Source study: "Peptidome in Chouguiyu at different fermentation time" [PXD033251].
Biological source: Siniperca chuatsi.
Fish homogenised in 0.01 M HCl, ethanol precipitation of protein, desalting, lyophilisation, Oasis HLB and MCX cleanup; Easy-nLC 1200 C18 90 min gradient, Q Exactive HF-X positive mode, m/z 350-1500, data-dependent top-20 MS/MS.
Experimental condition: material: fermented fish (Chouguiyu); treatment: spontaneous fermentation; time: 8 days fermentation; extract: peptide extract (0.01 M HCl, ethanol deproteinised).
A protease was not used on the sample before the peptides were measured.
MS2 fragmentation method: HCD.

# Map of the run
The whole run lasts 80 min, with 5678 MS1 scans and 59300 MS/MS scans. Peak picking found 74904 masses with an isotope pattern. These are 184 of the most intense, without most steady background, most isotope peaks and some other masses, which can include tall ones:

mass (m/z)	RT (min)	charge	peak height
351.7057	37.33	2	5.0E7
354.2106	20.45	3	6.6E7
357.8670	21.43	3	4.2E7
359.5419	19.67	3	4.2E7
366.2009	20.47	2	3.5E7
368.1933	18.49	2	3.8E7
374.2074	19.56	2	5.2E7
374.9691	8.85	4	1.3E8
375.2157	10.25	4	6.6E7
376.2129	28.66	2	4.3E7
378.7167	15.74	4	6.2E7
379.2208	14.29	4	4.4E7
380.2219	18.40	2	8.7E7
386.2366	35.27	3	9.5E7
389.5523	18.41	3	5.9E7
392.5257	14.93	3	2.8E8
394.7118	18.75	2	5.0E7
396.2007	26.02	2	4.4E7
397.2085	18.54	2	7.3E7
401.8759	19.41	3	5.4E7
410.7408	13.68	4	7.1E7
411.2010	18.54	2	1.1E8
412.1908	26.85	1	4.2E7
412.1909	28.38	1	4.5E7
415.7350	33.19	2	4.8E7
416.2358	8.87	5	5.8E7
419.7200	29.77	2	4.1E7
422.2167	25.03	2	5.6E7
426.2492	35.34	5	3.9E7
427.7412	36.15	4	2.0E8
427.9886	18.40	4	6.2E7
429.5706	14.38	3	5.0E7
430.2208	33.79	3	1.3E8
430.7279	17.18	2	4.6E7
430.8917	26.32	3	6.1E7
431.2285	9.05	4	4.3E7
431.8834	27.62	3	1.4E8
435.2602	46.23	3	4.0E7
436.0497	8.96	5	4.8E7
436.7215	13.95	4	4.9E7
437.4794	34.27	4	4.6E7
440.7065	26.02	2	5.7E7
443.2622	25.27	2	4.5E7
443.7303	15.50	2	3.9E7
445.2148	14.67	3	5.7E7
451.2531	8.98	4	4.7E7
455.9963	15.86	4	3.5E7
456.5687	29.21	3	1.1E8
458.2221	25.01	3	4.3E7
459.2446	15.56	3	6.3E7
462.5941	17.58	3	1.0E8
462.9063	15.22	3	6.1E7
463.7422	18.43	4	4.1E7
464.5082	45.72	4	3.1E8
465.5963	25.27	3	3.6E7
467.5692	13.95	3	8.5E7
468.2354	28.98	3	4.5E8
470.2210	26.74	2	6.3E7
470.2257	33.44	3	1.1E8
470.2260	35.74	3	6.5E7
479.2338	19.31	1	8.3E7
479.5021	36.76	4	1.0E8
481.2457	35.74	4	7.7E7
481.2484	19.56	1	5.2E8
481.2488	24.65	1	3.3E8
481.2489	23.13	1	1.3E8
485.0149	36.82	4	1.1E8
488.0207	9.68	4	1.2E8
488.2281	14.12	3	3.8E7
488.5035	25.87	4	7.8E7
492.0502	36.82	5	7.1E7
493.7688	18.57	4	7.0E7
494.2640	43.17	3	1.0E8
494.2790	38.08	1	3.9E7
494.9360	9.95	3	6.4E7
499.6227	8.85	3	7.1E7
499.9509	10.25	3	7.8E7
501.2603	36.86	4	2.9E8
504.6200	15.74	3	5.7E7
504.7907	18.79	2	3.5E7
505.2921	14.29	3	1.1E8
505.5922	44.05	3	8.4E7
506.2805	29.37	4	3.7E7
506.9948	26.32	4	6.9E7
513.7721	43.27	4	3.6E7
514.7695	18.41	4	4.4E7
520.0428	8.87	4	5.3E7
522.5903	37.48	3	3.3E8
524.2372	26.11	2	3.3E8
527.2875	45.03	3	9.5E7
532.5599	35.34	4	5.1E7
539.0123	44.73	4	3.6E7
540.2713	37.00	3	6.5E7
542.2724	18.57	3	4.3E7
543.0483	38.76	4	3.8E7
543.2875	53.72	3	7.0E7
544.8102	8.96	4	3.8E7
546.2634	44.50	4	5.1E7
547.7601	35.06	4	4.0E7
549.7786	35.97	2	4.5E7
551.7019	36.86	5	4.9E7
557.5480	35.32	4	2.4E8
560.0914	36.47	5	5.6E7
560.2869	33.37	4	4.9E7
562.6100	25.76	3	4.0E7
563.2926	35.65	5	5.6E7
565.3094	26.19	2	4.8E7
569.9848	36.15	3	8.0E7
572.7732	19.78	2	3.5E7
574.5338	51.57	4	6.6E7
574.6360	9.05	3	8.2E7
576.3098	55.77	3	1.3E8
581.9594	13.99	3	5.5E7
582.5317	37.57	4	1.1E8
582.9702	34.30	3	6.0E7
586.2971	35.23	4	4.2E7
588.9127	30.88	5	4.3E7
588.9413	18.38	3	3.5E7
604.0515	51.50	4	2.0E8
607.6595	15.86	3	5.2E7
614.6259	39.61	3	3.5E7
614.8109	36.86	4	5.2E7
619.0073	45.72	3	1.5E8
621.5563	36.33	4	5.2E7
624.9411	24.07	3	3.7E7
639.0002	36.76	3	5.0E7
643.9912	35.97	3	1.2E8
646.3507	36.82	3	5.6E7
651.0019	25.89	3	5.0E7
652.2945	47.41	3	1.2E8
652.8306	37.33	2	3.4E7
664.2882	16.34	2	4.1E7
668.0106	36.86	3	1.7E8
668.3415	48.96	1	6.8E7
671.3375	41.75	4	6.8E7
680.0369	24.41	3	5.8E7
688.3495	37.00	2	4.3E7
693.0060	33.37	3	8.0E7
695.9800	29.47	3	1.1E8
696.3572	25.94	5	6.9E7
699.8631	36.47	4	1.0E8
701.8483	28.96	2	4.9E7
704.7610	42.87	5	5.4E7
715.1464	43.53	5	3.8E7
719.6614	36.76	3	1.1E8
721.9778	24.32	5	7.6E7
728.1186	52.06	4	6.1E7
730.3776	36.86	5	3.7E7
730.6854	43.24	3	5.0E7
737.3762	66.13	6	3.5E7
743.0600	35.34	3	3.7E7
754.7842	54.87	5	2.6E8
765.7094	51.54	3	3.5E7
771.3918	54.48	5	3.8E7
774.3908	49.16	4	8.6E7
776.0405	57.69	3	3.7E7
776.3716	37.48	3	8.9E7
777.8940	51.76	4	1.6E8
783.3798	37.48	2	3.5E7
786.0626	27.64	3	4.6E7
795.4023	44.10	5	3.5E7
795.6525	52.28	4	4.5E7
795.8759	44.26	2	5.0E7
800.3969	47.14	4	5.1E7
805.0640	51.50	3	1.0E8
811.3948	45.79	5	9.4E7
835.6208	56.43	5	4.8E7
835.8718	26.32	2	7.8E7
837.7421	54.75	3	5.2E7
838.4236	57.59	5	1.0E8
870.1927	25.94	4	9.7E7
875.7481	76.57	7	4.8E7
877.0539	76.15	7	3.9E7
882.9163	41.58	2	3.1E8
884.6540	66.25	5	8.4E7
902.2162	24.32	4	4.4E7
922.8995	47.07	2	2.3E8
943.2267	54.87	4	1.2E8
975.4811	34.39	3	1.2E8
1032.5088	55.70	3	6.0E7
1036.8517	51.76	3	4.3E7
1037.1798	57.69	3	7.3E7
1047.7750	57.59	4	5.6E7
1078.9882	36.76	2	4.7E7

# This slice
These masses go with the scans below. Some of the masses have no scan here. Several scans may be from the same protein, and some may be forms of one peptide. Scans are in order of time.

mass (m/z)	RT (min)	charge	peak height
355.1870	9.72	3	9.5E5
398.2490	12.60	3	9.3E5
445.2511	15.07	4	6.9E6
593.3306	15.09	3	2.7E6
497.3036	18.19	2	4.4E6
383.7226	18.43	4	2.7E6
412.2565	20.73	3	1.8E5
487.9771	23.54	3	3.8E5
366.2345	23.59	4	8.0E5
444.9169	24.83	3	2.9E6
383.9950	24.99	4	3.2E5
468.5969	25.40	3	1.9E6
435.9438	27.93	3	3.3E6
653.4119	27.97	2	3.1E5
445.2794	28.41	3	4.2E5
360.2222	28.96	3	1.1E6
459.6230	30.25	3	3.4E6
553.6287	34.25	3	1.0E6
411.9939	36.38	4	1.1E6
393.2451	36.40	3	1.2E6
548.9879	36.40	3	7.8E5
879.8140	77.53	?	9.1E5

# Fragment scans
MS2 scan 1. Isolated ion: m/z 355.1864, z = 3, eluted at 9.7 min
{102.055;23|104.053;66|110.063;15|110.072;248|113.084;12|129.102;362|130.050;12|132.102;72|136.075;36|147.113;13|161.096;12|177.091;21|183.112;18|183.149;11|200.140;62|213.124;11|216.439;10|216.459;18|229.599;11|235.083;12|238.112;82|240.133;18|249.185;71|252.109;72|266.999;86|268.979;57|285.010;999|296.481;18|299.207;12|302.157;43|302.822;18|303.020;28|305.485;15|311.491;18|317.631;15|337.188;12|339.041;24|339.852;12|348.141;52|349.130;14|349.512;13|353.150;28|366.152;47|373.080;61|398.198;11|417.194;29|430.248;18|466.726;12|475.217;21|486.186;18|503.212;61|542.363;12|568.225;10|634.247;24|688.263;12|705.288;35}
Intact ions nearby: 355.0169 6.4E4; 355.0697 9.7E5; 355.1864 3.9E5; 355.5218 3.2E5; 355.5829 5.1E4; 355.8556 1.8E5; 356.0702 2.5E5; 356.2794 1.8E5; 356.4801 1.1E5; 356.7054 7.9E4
Putative IDs:
1) HNNHMAKVL - 99%
Peak identities: imm(M) (104.053), imm(H) (110.072), y1+ (132.102), b2-NH3+ (235.083), b2+ (252.109), int AKV (299.207), b5++ (317.631), b3-H2O+ (348.141), b3-NH3+ (349.130), parent-NH3+++ (349.512), b6++ (353.150), b3+ (366.152), b7++ (417.194), int MAKV (430.248), b8++ (466.726), a4+ (475.217), b4-NH3+ (486.186), b4+ (503.212), b5+ (634.247), b6-NH3+ (688.263), b6+ (705.288)

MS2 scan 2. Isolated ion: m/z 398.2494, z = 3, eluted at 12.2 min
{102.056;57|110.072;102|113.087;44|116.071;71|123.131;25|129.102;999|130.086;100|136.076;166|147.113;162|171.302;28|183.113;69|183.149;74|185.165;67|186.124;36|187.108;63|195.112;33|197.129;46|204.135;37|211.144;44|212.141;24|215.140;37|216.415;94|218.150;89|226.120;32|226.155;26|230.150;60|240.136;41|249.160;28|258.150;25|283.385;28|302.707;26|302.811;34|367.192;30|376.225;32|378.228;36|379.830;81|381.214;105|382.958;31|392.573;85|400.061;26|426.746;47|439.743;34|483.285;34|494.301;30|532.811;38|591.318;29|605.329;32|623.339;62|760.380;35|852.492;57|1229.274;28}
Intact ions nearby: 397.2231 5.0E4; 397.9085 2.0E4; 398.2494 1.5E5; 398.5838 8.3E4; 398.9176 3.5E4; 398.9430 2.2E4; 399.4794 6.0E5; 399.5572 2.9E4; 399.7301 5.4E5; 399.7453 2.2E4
Putative IDs:
1) KVLTKEIYAK - 99%
Peak identities: imm(E) (102.056), y1-H2O+ (129.102), y1-NH3+ (130.086), imm(Y) (136.076), y1+ (147.113), b2-NH3+ (211.144), y2+ (218.150), y6++ (376.225), y3+ (381.214), parent-NH3+++ (392.573), y7++ (426.746), y8++ (483.285), y4+ (494.301), y9++ (532.811), y5-H2O+ (605.329), y5+ (623.339), y7+ (852.492)

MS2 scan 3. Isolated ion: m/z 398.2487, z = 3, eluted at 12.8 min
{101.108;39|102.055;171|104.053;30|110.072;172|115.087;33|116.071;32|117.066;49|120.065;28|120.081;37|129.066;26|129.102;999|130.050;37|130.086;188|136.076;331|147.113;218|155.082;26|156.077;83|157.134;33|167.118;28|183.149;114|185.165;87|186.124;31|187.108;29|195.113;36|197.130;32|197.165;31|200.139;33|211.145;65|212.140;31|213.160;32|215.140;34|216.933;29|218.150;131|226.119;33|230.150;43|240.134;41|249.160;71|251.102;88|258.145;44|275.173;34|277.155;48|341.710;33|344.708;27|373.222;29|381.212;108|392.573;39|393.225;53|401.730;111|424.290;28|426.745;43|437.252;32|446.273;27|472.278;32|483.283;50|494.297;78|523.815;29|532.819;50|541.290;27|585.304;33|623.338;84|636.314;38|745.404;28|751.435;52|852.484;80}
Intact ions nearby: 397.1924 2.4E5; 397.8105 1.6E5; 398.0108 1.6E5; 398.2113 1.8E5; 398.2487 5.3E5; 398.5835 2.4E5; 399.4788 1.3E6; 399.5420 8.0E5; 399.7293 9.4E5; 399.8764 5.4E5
Same precursor as scan 2. Recurring here: that scan's y2+, y3+, y4+, y5+, y7+, y7++, y8++ and y9++.
Putative IDs:
1) KVLTKEIYAK - 99%
Peak identities: a1+ (101.108), imm(E) (102.055), y1-H2O+ (129.102), y1-NH3+ (130.086), imm(Y) (136.076), y1+ (147.113), y2-H2O+ (200.139), b2-NH3+ (211.145), y2+ (218.150), b6-NH3++ (341.710), y3+ (381.212), parent-NH3+++ (392.573), b4-H2O+ (424.290), y7++ (426.745), int LTKE (472.278), y8++ (483.283), y4+ (494.297), b9++ (523.815), y9++ (532.819), y5+ (623.338), y6+ (751.435), y7+ (852.484)

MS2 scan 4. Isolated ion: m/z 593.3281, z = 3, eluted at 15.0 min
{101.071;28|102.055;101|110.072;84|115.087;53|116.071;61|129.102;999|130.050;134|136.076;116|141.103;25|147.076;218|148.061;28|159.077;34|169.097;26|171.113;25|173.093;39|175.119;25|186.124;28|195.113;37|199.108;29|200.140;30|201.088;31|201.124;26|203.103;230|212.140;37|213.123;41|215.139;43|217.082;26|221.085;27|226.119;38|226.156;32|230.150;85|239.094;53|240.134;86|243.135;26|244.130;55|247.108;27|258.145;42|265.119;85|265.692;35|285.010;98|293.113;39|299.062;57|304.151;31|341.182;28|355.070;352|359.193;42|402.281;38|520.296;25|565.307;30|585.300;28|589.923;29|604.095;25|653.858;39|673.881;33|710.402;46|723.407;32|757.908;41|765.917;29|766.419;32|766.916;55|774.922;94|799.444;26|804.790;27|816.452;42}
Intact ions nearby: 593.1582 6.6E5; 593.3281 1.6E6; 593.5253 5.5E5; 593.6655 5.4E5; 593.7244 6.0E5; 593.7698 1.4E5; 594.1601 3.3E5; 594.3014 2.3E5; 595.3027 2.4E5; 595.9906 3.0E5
Putative IDs:
1) TKEIYAKLRDKQTPS - 90%
Peak identities: imm(Q) (101.071), imm(E) (102.055), imm(Y) (136.076), y2+ (203.103), b2-H2O+ (212.140), b2-NH3+ (213.123), b2+ (230.150), y3+ (304.151), b3-H2O+ (341.182), b3+ (359.193), y11++ (653.858), y12++ (710.402), y13-H2O++ (765.917), y13-H2O++ isotope (766.419), y13-H2O++ 2nd isotope (766.916), y13++ (774.922)

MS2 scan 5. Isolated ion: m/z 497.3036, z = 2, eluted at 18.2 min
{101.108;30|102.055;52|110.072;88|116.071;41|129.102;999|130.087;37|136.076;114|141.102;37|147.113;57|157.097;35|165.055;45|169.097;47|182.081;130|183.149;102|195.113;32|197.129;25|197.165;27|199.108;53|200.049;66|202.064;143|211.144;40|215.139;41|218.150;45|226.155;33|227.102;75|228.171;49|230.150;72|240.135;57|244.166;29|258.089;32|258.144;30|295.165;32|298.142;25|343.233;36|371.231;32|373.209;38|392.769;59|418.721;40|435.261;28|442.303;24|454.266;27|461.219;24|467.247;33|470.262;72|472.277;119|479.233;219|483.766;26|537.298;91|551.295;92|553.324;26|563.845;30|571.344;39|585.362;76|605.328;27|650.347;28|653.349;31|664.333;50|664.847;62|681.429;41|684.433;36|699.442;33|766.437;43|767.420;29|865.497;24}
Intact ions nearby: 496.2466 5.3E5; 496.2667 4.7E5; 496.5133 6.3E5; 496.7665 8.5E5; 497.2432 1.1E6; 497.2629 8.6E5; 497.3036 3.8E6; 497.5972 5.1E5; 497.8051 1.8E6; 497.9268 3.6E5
Relative to scan 3, the neutral mass is about 199.13 Da lighter. Moved by the same mass: scan 3's y3+ to 182.081 (y1+ here), y4+ to 295.165 (y2+ here), y7+ to 653.349 (y5+ here).
Putative IDs:
1) KVLTKEIY - 90%
Peak identities: a1+ (101.108), imm(E) (102.055), imm(Y) (136.076), y1+ (182.081), b2-NH3+ (211.144), b2+ (228.171), y2+ (295.165), b4+ (442.303), y5+ (653.349), b6-H2O+ (681.429), b6+ (699.442), y6+ (766.437), y7+ (865.497)

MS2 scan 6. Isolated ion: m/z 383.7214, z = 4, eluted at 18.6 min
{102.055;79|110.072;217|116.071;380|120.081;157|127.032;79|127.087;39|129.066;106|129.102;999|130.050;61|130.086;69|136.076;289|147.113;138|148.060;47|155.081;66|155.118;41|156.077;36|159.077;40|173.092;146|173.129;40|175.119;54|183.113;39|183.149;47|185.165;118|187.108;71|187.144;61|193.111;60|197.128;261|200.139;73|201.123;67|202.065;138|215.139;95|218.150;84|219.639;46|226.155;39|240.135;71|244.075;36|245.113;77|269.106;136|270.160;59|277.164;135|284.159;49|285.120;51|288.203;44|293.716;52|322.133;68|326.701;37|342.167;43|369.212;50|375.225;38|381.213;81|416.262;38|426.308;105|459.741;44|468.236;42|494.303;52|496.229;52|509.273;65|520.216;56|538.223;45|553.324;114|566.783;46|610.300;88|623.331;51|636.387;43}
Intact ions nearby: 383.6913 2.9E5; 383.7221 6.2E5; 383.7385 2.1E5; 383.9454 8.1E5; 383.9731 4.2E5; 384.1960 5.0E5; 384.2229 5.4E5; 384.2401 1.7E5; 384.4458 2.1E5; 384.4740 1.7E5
Against scan 2, this peptide measures about 339.13 Da heavier. The peaks in common include scan 2's y1+, y2+, y3+, y4+ and y5+.
Putative IDs:
1) HMAKVLTKEIYAK - 99%
Peak identities: imm(E) (102.055), imm(H) (110.072), y1-H2O+ (129.102), y1-NH3+ (130.086), imm(Y) (136.076), y1+ (147.113), y2-H2O+ (200.139), y2-NH3+ (201.123), y2+ (218.150), b2+ (269.106), b5++ (284.159), b3-H2O+ (322.133), y3+ (381.213), b4+ (468.236), y4+ (494.303), y5+ (623.331)

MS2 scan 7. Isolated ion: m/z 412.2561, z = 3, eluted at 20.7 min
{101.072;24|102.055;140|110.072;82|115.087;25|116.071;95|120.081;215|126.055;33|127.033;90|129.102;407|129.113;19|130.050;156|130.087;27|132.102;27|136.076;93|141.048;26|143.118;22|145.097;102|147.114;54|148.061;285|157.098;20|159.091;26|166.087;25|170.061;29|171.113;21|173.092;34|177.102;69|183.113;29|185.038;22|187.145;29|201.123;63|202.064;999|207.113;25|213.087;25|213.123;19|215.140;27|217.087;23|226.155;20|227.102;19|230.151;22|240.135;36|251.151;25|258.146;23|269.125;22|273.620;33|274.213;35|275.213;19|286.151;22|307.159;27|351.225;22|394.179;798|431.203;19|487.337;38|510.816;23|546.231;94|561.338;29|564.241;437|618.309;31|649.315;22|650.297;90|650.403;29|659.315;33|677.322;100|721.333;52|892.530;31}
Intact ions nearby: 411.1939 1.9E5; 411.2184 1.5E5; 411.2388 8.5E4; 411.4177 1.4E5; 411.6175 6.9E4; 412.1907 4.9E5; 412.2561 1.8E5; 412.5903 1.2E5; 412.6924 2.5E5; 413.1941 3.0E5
Putative IDs:
1) LTKEIYAKLR - 90%
Peak identities: imm(E) (102.055), imm(R) (129.113), imm(Y) (136.076), a2+ (187.145), b2+ (215.140), y4+ (487.337), y8++ (510.816), y9++ (561.338), y5+ (650.403), y7+ (892.530)

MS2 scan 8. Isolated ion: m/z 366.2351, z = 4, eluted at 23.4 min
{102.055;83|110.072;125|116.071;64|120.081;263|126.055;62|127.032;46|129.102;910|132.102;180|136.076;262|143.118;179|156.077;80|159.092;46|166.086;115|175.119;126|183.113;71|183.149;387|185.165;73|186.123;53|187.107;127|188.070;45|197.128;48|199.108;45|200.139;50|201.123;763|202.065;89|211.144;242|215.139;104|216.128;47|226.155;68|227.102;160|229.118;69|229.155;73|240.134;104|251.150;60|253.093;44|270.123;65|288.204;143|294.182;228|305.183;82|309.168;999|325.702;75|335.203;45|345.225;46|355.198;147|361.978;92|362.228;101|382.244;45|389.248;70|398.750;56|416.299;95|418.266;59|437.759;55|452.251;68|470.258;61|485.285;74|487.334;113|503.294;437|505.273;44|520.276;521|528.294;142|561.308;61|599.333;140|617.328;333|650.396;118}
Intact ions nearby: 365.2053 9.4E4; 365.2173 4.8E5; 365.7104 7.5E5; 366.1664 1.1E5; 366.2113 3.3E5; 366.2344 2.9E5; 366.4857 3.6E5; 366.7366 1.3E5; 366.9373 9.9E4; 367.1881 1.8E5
Against scan 2, this peptide measures about 269.18 Da heavier. Shifted by that mass: scan 2's y1+ to 416.299 (y3+ here), y2+ to 487.334 (y4+ here), y3+ to 650.396 (y5+ here).
Putative IDs:
1) KVLTKEIYAKLR - 90%
Peak identities: imm(E) (102.055), imm(Y) (136.076), y1+ (175.119), y3-NH3++ (200.139), b2-NH3+ (211.144), y2+ (288.204), y5++ (325.702), parent-NH3++++ (361.978), parent-NH3++++ isotope (362.228), y6++ (382.244), y3+ (416.299), y7-H2O++ (437.759), y4+ (487.334), y5+ (650.396)

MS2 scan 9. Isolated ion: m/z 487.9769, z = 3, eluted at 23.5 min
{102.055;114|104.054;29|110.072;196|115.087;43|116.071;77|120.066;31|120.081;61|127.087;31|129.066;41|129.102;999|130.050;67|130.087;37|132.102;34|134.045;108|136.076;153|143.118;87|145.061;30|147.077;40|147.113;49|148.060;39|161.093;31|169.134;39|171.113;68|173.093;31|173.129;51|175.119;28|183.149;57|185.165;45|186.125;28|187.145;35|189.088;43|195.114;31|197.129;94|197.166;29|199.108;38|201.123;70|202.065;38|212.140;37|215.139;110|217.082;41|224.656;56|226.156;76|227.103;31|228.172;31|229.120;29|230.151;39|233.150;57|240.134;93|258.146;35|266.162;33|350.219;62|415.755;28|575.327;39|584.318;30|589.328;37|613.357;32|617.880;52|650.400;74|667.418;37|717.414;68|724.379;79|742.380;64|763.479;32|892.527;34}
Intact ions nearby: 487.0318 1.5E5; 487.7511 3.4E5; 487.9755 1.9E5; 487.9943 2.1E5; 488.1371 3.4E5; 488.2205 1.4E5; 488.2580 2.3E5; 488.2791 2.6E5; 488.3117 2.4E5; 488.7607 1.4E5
Against scan 2, the neutral mass is about 269.18 Da heavier. Shifted by that mass, divided by the ion's charge: that scan's y3+ to 650.400 (y5+ here), y4+ to 763.479 (y6+ here), y5+ to 892.527 (y7+ here), y8++ to 617.880 (y10++ here), y9++ to 667.418 (y11++ here).
Putative IDs:
1) KVLTKEIYAKLR - 90%
Peak identities: imm(E) (102.055), imm(Y) (136.076), y1+ (175.119), b2+ (228.172), b6++ (350.219), y10++ (617.880), y5+ (650.400), y11++ (667.418), y6+ (763.479), y7+ (892.527)

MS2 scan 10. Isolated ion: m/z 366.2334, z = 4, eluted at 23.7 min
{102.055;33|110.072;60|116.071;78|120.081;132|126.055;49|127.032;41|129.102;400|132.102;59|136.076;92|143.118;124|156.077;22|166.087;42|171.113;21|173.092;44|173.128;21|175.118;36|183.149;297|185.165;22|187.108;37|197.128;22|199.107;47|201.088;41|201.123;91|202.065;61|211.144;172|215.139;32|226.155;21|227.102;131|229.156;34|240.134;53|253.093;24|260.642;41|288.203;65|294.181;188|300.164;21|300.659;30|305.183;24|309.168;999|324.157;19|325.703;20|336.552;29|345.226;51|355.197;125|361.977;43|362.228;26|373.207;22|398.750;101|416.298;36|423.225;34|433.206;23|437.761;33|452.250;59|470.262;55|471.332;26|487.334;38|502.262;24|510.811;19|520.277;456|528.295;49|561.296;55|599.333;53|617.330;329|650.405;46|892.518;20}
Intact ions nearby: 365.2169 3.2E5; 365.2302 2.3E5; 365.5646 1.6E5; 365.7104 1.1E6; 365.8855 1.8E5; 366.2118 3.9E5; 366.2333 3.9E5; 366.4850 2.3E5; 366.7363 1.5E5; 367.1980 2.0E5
Same neutral mass as scan 9, in a different charge state and at about the same time. Recurring here: scan 9's y1+, y5+ and y7+.
Putative IDs:
1) KVLTKEIYAKLR - 90%
Peak identities: imm(E) (102.055), imm(Y) (136.076), y1+ (175.118), b2-NH3+ (211.144), y2+ (288.203), y5++ (325.703), parent-NH3++++ (361.977), parent-NH3++++ isotope (362.228), y3+ (416.298), y7-H2O++ (437.761), y4+ (487.334), y8++ (510.811), y5+ (650.405), y7+ (892.518)

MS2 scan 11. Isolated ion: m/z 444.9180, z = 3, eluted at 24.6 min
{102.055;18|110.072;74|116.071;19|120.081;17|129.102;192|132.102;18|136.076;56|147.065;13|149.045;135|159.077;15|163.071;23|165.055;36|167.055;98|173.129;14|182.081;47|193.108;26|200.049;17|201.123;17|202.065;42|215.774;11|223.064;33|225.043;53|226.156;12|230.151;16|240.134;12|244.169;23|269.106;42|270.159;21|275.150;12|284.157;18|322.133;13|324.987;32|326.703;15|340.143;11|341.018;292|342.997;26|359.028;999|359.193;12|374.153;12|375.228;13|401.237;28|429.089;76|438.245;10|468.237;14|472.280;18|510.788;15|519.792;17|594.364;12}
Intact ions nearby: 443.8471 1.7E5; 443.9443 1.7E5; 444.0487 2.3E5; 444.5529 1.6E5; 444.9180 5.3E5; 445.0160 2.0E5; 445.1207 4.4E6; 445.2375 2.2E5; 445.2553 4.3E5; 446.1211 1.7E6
Relative to scan 6, this peptide measures about 199.12 Da lighter. Shared peaks include scan 6's b2+, b4+ and b5++.
Putative IDs:
1) HMAKVLTKEIY - 90%
Peak identities: imm(E) (102.055), imm(H) (110.072), imm(Y) (136.076), y1+ (182.081), b2+ (269.106), b5-H2O++ (275.150), b5++ (284.157), b3-H2O+ (322.133), b3+ (340.143), b4+ (468.237), b9-H2O++ (510.788), b9++ (519.792)

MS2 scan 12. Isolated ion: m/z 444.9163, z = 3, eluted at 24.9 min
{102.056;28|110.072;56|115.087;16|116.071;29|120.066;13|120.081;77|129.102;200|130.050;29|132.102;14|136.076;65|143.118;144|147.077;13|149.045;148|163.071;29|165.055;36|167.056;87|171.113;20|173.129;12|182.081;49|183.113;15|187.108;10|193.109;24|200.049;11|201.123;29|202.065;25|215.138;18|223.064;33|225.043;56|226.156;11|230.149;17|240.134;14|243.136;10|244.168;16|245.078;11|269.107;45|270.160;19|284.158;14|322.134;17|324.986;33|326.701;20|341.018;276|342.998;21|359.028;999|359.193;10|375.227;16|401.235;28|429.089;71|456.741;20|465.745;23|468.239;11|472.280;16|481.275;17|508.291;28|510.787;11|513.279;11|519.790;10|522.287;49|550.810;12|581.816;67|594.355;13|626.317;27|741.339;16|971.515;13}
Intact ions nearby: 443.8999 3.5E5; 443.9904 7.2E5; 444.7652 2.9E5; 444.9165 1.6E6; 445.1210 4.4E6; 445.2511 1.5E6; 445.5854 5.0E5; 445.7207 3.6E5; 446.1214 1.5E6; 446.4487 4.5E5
Same precursor as scan 11 and at about the same time. Recurring here: scan 11's b2+, b4+, b5++, b9++ and y1+.
Putative IDs:
1) HMAKVLTKEIY - 90%
Peak identities: imm(E) (102.056), imm(H) (110.072), imm(Y) (136.076), y1+ (182.081), b2+ (269.107), b5++ (284.158), b3-H2O+ (322.134), b4+ (468.239), b9-H2O++ (510.787), b9++ (519.790)

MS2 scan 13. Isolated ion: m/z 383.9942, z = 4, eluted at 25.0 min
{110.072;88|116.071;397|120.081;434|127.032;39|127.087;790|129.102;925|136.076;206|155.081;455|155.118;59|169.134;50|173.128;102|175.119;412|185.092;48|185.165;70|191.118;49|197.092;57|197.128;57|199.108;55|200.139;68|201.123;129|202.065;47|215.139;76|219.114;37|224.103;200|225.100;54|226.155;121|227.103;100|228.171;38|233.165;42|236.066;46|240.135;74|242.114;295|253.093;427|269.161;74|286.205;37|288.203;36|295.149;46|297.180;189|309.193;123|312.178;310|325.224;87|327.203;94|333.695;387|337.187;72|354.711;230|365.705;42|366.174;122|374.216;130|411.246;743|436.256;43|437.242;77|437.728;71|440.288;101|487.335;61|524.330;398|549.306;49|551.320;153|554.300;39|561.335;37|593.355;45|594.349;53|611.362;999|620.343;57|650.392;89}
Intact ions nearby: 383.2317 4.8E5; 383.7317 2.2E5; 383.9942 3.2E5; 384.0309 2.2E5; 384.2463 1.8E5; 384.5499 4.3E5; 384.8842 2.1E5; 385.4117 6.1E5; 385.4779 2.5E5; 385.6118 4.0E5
Compared with scan 8, the neutral mass is about 71.04 Da heavier. The peaks in common include scan 8's y1+, y2+, y4+ and y5+.
Putative IDs:
1) AKVLTKEIYAKLR - 90%
Peak identities: imm(Y) (136.076), y1+ (175.119), b2+ (200.139), y2+ (288.203), y4+ (487.335), y9++ (561.335), y5+ (650.392)

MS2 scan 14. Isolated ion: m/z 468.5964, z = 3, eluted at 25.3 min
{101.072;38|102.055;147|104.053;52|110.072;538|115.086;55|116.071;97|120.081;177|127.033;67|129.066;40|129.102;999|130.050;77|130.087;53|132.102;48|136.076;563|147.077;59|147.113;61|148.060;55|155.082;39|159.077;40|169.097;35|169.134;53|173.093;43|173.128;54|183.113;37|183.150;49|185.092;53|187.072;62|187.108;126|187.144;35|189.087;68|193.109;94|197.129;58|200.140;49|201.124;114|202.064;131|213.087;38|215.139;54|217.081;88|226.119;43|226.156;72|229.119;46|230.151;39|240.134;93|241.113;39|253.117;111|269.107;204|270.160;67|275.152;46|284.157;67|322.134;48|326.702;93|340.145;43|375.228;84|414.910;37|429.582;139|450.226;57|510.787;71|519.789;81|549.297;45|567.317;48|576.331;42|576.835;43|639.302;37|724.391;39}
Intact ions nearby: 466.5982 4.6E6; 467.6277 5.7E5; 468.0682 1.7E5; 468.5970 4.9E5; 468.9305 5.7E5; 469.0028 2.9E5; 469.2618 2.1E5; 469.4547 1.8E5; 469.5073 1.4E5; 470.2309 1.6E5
Compared with scan 11, this peptide measures about 71.04 Da heavier. Recurring here: scan 11's b2+, b3+, b5++ and b9++. Moved by the same mass: scan 11's y1+ to 253.117 (y2+ here).
Putative IDs:
1) HMAKVLTKEIYA - 99%
Peak identities: imm(E) (102.055), imm(M) (104.053), imm(H) (110.072), imm(Y) (136.076), a2+ (241.113), y2+ (253.117), b2+ (269.107), b5-H2O++ (275.152), b5++ (284.157), b3-H2O+ (322.134), b3+ (340.145), b4-H2O+ (450.226), b9-H2O++ (510.787), b9++ (519.789), b5-H2O+ (549.297), b5+ (567.317), b10++ (576.331), b10++ isotope (576.835), y6+ (724.391)

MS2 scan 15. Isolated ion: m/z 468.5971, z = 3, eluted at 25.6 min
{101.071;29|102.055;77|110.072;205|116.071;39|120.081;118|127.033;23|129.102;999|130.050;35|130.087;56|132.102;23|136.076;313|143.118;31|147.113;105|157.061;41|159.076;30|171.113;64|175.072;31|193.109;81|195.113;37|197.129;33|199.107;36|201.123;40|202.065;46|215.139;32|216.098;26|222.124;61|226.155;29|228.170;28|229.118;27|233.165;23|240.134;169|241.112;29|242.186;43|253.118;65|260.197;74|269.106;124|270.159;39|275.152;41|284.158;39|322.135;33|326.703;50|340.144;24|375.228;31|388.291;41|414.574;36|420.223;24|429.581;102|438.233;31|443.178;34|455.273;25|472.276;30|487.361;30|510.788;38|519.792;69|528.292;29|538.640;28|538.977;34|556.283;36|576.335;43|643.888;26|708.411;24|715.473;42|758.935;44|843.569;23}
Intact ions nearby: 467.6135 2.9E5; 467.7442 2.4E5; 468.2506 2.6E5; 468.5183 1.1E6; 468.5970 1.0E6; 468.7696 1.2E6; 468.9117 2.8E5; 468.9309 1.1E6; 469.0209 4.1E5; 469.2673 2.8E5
The same precursor as scan 14 and at about the same time. The peaks in common include that scan's b2+, b3+, b5++, b9++, b10++ and y2+.
Putative IDs:
1) HMAKVLTKEIYA - 99%
Peak identities: imm(E) (102.055), imm(H) (110.072), imm(Y) (136.076), a2+ (241.112), y2+ (253.118), b2+ (269.106), b5-H2O++ (275.152), b5++ (284.158), b3-H2O+ (322.135), b3+ (340.144), b8++ (455.273), int LTKE (472.276), b9-H2O++ (510.788), b9++ (519.792), b10++ (576.335)

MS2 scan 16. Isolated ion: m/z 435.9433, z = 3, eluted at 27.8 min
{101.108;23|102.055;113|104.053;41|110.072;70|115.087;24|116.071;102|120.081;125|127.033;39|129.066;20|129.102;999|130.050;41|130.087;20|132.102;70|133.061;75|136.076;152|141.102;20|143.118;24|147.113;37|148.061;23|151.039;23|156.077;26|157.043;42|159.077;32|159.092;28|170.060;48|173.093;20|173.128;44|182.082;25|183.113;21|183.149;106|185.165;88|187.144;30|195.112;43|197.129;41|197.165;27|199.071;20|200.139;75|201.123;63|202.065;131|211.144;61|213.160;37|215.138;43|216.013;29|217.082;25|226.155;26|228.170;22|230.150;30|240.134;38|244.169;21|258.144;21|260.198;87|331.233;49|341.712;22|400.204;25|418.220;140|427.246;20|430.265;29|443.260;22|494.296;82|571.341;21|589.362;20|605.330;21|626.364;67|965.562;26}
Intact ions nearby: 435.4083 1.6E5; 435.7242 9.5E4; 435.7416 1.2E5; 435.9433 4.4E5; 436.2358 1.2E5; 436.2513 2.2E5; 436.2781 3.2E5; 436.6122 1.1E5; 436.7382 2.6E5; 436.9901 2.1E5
Against scan 2, this peptide measures about 113.08 Da heavier. Moved by the same mass, divided by the ion's charge: that scan's y1+ to 260.198 (y2+ here), y2+ to 331.233 (y3+ here), y3+ to 494.296 (y4+ here), y7+ to 965.562 (y8+ here), y9++ to 589.362 (y10++ here).
Putative IDs:
1) KVLTKEIYAKL - 99%
Peak identities: a1+ (101.108), imm(E) (102.055), y1+ (132.102), imm(Y) (136.076), b2-NH3+ (211.144), b2+ (228.170), y2+ (260.198), y3+ (331.233), b6-NH3++ (341.712), parent-NH3+++ (430.265), y4+ (494.296), y10++ (589.362), y8+ (965.562)

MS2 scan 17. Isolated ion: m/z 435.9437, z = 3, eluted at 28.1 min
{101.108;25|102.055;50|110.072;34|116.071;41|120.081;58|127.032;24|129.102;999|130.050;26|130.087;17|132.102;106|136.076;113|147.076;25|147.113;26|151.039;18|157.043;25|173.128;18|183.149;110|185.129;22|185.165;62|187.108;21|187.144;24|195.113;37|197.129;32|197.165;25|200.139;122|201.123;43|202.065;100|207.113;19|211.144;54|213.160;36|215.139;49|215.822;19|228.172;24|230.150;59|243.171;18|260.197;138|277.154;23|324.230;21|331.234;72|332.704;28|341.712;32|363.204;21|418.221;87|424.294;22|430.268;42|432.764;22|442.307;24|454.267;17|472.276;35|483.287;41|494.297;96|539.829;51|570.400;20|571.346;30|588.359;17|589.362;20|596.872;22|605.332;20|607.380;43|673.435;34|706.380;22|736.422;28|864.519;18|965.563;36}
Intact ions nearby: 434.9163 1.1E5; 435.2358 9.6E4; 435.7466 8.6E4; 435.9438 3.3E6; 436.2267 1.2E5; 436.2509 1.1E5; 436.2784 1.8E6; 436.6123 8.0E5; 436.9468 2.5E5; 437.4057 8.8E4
The same precursor as scan 16 and at about the same time. Shared peaks include scan 16's b2+, y1+, y2+, y3+, y4+, y8+ and y10++.
Putative IDs:
1) KVLTKEIYAKL - 99%
Peak identities: a1+ (101.108), imm(E) (102.055), y1+ (132.102), imm(Y) (136.076), b2-NH3+ (211.144), b2+ (228.172), y2-NH3+ (243.171), y2+ (260.197), b3-NH3+ (324.230), y3+ (331.234), b6-NH3++ (341.712), int YAK (363.204), b4-H2O+ (424.294), parent-NH3+++ (430.268), y7++ (432.764), int LTKE (472.276), y8++ (483.287), y4+ (494.297), y9++ (539.829), b5+ (570.400), y10++ (589.362), y5+ (607.380), y6+ (736.422), y7+ (864.519), y8+ (965.563)

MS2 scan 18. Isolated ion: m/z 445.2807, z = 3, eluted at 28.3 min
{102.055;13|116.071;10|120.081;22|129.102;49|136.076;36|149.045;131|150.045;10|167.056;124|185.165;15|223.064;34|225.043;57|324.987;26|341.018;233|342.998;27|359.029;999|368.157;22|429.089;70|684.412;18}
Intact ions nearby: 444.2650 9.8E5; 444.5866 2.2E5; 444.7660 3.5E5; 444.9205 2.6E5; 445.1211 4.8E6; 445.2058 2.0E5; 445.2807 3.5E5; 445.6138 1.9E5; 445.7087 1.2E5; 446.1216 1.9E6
Putative IDs:
1) VLTKEIYAKLR - 60%
2) anything else - 40%
Peak identities: imm(E) (102.055), imm(Y) (136.076), a2+ (185.165)

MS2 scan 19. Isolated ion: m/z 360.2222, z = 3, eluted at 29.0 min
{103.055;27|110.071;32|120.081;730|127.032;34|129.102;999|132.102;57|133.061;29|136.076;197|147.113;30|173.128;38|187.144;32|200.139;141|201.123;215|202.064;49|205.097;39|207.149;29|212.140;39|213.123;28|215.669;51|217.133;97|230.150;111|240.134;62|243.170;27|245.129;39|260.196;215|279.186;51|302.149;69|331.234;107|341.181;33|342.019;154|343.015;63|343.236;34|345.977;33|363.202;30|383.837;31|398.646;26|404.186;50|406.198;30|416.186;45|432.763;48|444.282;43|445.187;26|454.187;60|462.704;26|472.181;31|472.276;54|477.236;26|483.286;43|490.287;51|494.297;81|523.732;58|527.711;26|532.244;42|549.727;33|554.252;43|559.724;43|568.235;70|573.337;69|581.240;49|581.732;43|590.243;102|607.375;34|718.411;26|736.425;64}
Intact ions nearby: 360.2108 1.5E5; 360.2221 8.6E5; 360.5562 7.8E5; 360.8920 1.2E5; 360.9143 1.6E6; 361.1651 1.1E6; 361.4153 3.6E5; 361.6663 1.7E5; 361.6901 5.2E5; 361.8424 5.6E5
Relative to scan 7, this peptide measures about 156.10 Da lighter. Shifted by that mass, divided by the ion's charge: scan 7's y4+ to 331.234 (y3+ here), y5+ to 494.297 (y4+ here), y7+ to 736.425 (y6+ here), y8++ to 432.763 (y7++ here), y9++ to 483.286 (y8++ here).
Putative IDs:
1) LTKEIYAKL - 99%
Peak identities: y1+ (132.102), imm(Y) (136.076), a2+ (187.144), y2-NH3+ (243.170), y2+ (260.196), y3+ (331.234), b3+ (343.236), y7++ (432.763), a4+ (444.282), b4+ (472.276), y8++ (483.286), y4+ (494.297), y5+ (607.375), y6-H2O+ (718.411), y6+ (736.425)

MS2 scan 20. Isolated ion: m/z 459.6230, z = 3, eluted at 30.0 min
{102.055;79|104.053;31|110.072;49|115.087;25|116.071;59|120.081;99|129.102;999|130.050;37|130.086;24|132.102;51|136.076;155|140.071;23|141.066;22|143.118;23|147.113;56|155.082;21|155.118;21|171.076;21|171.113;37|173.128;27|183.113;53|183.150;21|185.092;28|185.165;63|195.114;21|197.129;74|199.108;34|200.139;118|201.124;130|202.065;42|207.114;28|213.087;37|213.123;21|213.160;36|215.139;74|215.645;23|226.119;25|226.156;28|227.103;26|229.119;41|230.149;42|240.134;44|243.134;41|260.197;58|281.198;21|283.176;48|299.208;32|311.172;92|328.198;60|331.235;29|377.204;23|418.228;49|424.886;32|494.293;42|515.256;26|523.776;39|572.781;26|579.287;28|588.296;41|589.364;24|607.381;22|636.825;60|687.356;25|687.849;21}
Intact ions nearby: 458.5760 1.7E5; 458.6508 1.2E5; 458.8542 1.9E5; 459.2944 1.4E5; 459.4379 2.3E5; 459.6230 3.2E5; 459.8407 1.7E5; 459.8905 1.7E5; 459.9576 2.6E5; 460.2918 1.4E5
Relative to scan 17, this peptide measures about 71.04 Da heavier. Shared peaks include scan 17's y1+, y2+, y3+, y4+, y5+ and y10++. Shifted by that mass: scan 17's b2+ to 299.208 (b3+ here).
Putative IDs:
1) AKVLTKEIYAKL - 99%
Peak identities: imm(E) (102.055), y1+ (132.102), imm(Y) (136.076), b2-NH3+ (183.113), b2+ (200.139), y2+ (260.197), b3-H2O+ (281.198), b3+ (299.208), y3+ (331.235), y4+ (494.293), y10++ (589.364), y5+ (607.381)

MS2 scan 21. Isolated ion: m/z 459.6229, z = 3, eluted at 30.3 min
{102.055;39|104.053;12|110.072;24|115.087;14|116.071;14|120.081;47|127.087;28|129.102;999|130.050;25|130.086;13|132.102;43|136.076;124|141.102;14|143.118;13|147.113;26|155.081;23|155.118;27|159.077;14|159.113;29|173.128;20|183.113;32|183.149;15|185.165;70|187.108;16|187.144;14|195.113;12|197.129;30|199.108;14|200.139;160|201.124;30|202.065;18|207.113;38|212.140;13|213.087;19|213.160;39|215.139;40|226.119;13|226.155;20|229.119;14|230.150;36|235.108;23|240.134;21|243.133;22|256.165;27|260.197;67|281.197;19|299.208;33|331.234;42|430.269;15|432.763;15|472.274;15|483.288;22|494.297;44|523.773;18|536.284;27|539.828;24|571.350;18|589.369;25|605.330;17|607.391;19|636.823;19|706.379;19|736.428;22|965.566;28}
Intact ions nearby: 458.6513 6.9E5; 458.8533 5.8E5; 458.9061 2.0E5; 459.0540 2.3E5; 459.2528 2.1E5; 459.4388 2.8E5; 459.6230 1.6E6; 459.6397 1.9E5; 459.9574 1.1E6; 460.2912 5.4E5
The same precursor as scan 20 and at about the same time. The peaks in common include scan 20's b2+, b3+, y1+, y2+, y3+, y4+ and y10++.
Putative IDs:
1) AKVLTKEIYAKL - 99%
Peak identities: imm(E) (102.055), y1+ (132.102), imm(Y) (136.076), b3-H2O++ (141.102), b2-NH3+ (183.113), b2+ (200.139), y2+ (260.197), b3-H2O+ (281.197), b3+ (299.208), y3+ (331.234), y7++ (432.763), int LTKE (472.274), y8++ (483.288), y4+ (494.297), y9++ (539.828), y10++ (589.369), y6+ (736.428), y8+ (965.566)

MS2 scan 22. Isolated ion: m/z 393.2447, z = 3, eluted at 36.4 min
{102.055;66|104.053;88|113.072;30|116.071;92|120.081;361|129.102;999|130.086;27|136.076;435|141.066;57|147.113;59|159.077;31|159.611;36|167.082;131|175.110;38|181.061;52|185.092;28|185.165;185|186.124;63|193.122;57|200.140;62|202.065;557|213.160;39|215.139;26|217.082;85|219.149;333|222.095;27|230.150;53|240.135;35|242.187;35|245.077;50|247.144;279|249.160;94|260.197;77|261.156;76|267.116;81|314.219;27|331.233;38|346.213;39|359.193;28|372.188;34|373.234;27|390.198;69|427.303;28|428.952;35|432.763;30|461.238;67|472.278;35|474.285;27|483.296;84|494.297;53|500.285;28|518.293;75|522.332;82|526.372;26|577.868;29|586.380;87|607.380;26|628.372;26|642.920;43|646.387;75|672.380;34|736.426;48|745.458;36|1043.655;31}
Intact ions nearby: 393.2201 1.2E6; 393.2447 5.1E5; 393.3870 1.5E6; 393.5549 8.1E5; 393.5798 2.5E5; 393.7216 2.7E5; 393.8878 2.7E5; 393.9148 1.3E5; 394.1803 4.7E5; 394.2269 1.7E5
Against scan 19, this peptide measures about 99.07 Da heavier. Recurring here: scan 19's y2+, y3+, y4+, y5+, y6+ and y7++.
Putative IDs:
1) VLTKEIYAKL - 99%
Peak identities: imm(E) (102.055), imm(Y) (136.076), a2+ (185.165), b2+ (213.160), y2-H2O+ (242.187), y2+ (260.197), y3+ (331.233), y7++ (432.763), y8-H2O++ (474.285), y4+ (494.297), y5+ (607.380), y6+ (736.426)

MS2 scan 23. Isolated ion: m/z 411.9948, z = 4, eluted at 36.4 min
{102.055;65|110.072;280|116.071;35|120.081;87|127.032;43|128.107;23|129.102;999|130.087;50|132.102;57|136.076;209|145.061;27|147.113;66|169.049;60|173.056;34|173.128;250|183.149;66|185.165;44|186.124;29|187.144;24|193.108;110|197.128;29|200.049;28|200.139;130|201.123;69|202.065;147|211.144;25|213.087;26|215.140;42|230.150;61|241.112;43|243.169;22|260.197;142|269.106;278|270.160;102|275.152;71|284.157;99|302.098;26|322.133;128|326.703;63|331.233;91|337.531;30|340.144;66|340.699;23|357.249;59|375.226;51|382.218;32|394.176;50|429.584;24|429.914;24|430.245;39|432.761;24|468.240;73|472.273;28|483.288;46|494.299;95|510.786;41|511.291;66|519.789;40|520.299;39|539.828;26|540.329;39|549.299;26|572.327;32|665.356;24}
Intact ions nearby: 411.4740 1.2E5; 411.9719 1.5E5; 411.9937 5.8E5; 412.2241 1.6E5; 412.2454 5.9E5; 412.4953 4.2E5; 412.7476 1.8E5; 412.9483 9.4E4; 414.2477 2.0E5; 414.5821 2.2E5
Compared with scan 6, the neutral mass is about 113.09 Da heavier. The peaks in common include that scan's b2+, b4+ and b5++. Shifted by that mass: scan 6's y3+ to 494.299 (y4+ here).
Putative IDs:
1) HMAKVLTKEIYAKL - 99%
Peak identities: imm(E) (102.055), imm(H) (110.072), y1+ (132.102), imm(Y) (136.076), a2+ (241.112), y2-NH3+ (243.169), y2+ (260.197), b2+ (269.106), b5-H2O++ (275.152), b5++ (284.157), b3-H2O+ (322.133), y3+ (331.233), b3+ (340.144), b6++ (340.699), b7-H2O++ (382.218), int MAKV (430.245), y7++ (432.761), b4+ (468.240), int LTKE (472.273), y8++ (483.288), y4+ (494.299), b9-H2O++ (510.786), b9++ (519.789), y9++ (539.828), b5-H2O+ (549.299)

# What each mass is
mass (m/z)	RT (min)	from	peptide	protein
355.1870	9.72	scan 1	HNNHMAKVL	creatine kinase (C7ASM1)
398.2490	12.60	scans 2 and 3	KVLTKEIYAK	creatine kinase (C7ASM1)
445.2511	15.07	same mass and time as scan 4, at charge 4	TKEIYAKLRDKQTPS	creatine kinase (C7ASM1)
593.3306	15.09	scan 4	TKEIYAKLRDKQTPS	creatine kinase (C7ASM1)
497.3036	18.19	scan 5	KVLTKEIY	creatine kinase (C7ASM1)
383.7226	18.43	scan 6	HMAKVLTKEIYAK	creatine kinase (C7ASM1)
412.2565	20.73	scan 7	LTKEIYAKLR	creatine kinase (C7ASM1)
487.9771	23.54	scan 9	KVLTKEIYAKLR	creatine kinase (C7ASM1)
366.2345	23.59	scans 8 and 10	KVLTKEIYAKLR	creatine kinase (C7ASM1)
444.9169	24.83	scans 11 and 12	HMAKVLTKEIY	creatine kinase (C7ASM1)
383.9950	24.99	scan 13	AKVLTKEIYAKLR	creatine kinase (C7ASM1)
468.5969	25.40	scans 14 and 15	HMAKVLTKEIYA	creatine kinase (C7ASM1)
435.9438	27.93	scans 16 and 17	KVLTKEIYAKL	creatine kinase (C7ASM1)
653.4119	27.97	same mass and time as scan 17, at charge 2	KVLTKEIYAKL	creatine kinase (C7ASM1)
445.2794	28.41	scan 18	VLTKEIYAKLR (uncertain)	creatine kinase (C7ASM1), if the peptide is right
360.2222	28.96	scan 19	LTKEIYAKL	creatine kinase (C7ASM1)
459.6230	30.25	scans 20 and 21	AKVLTKEIYAKL	creatine kinase (C7ASM1)
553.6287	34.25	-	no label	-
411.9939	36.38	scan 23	HMAKVLTKEIYAKL	creatine kinase (C7ASM1)
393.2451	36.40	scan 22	VLTKEIYAKL	creatine kinase (C7ASM1)
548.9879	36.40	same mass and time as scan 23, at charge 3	HMAKVLTKEIYAKL	creatine kinase (C7ASM1)
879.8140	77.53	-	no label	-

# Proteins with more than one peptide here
- Scans 1, 2, 3, 4, 5, 6, 7, 8, 9, 10, 11, 12, 13, 14, 15, 16, 17, 19, 20, 21, 22 and 23: 15 peptides of creatine kinase (C7ASM1, Siniperca chuatsi). These scans cover residues 26-49 of its 381 residues. Scan 18 may belong here too.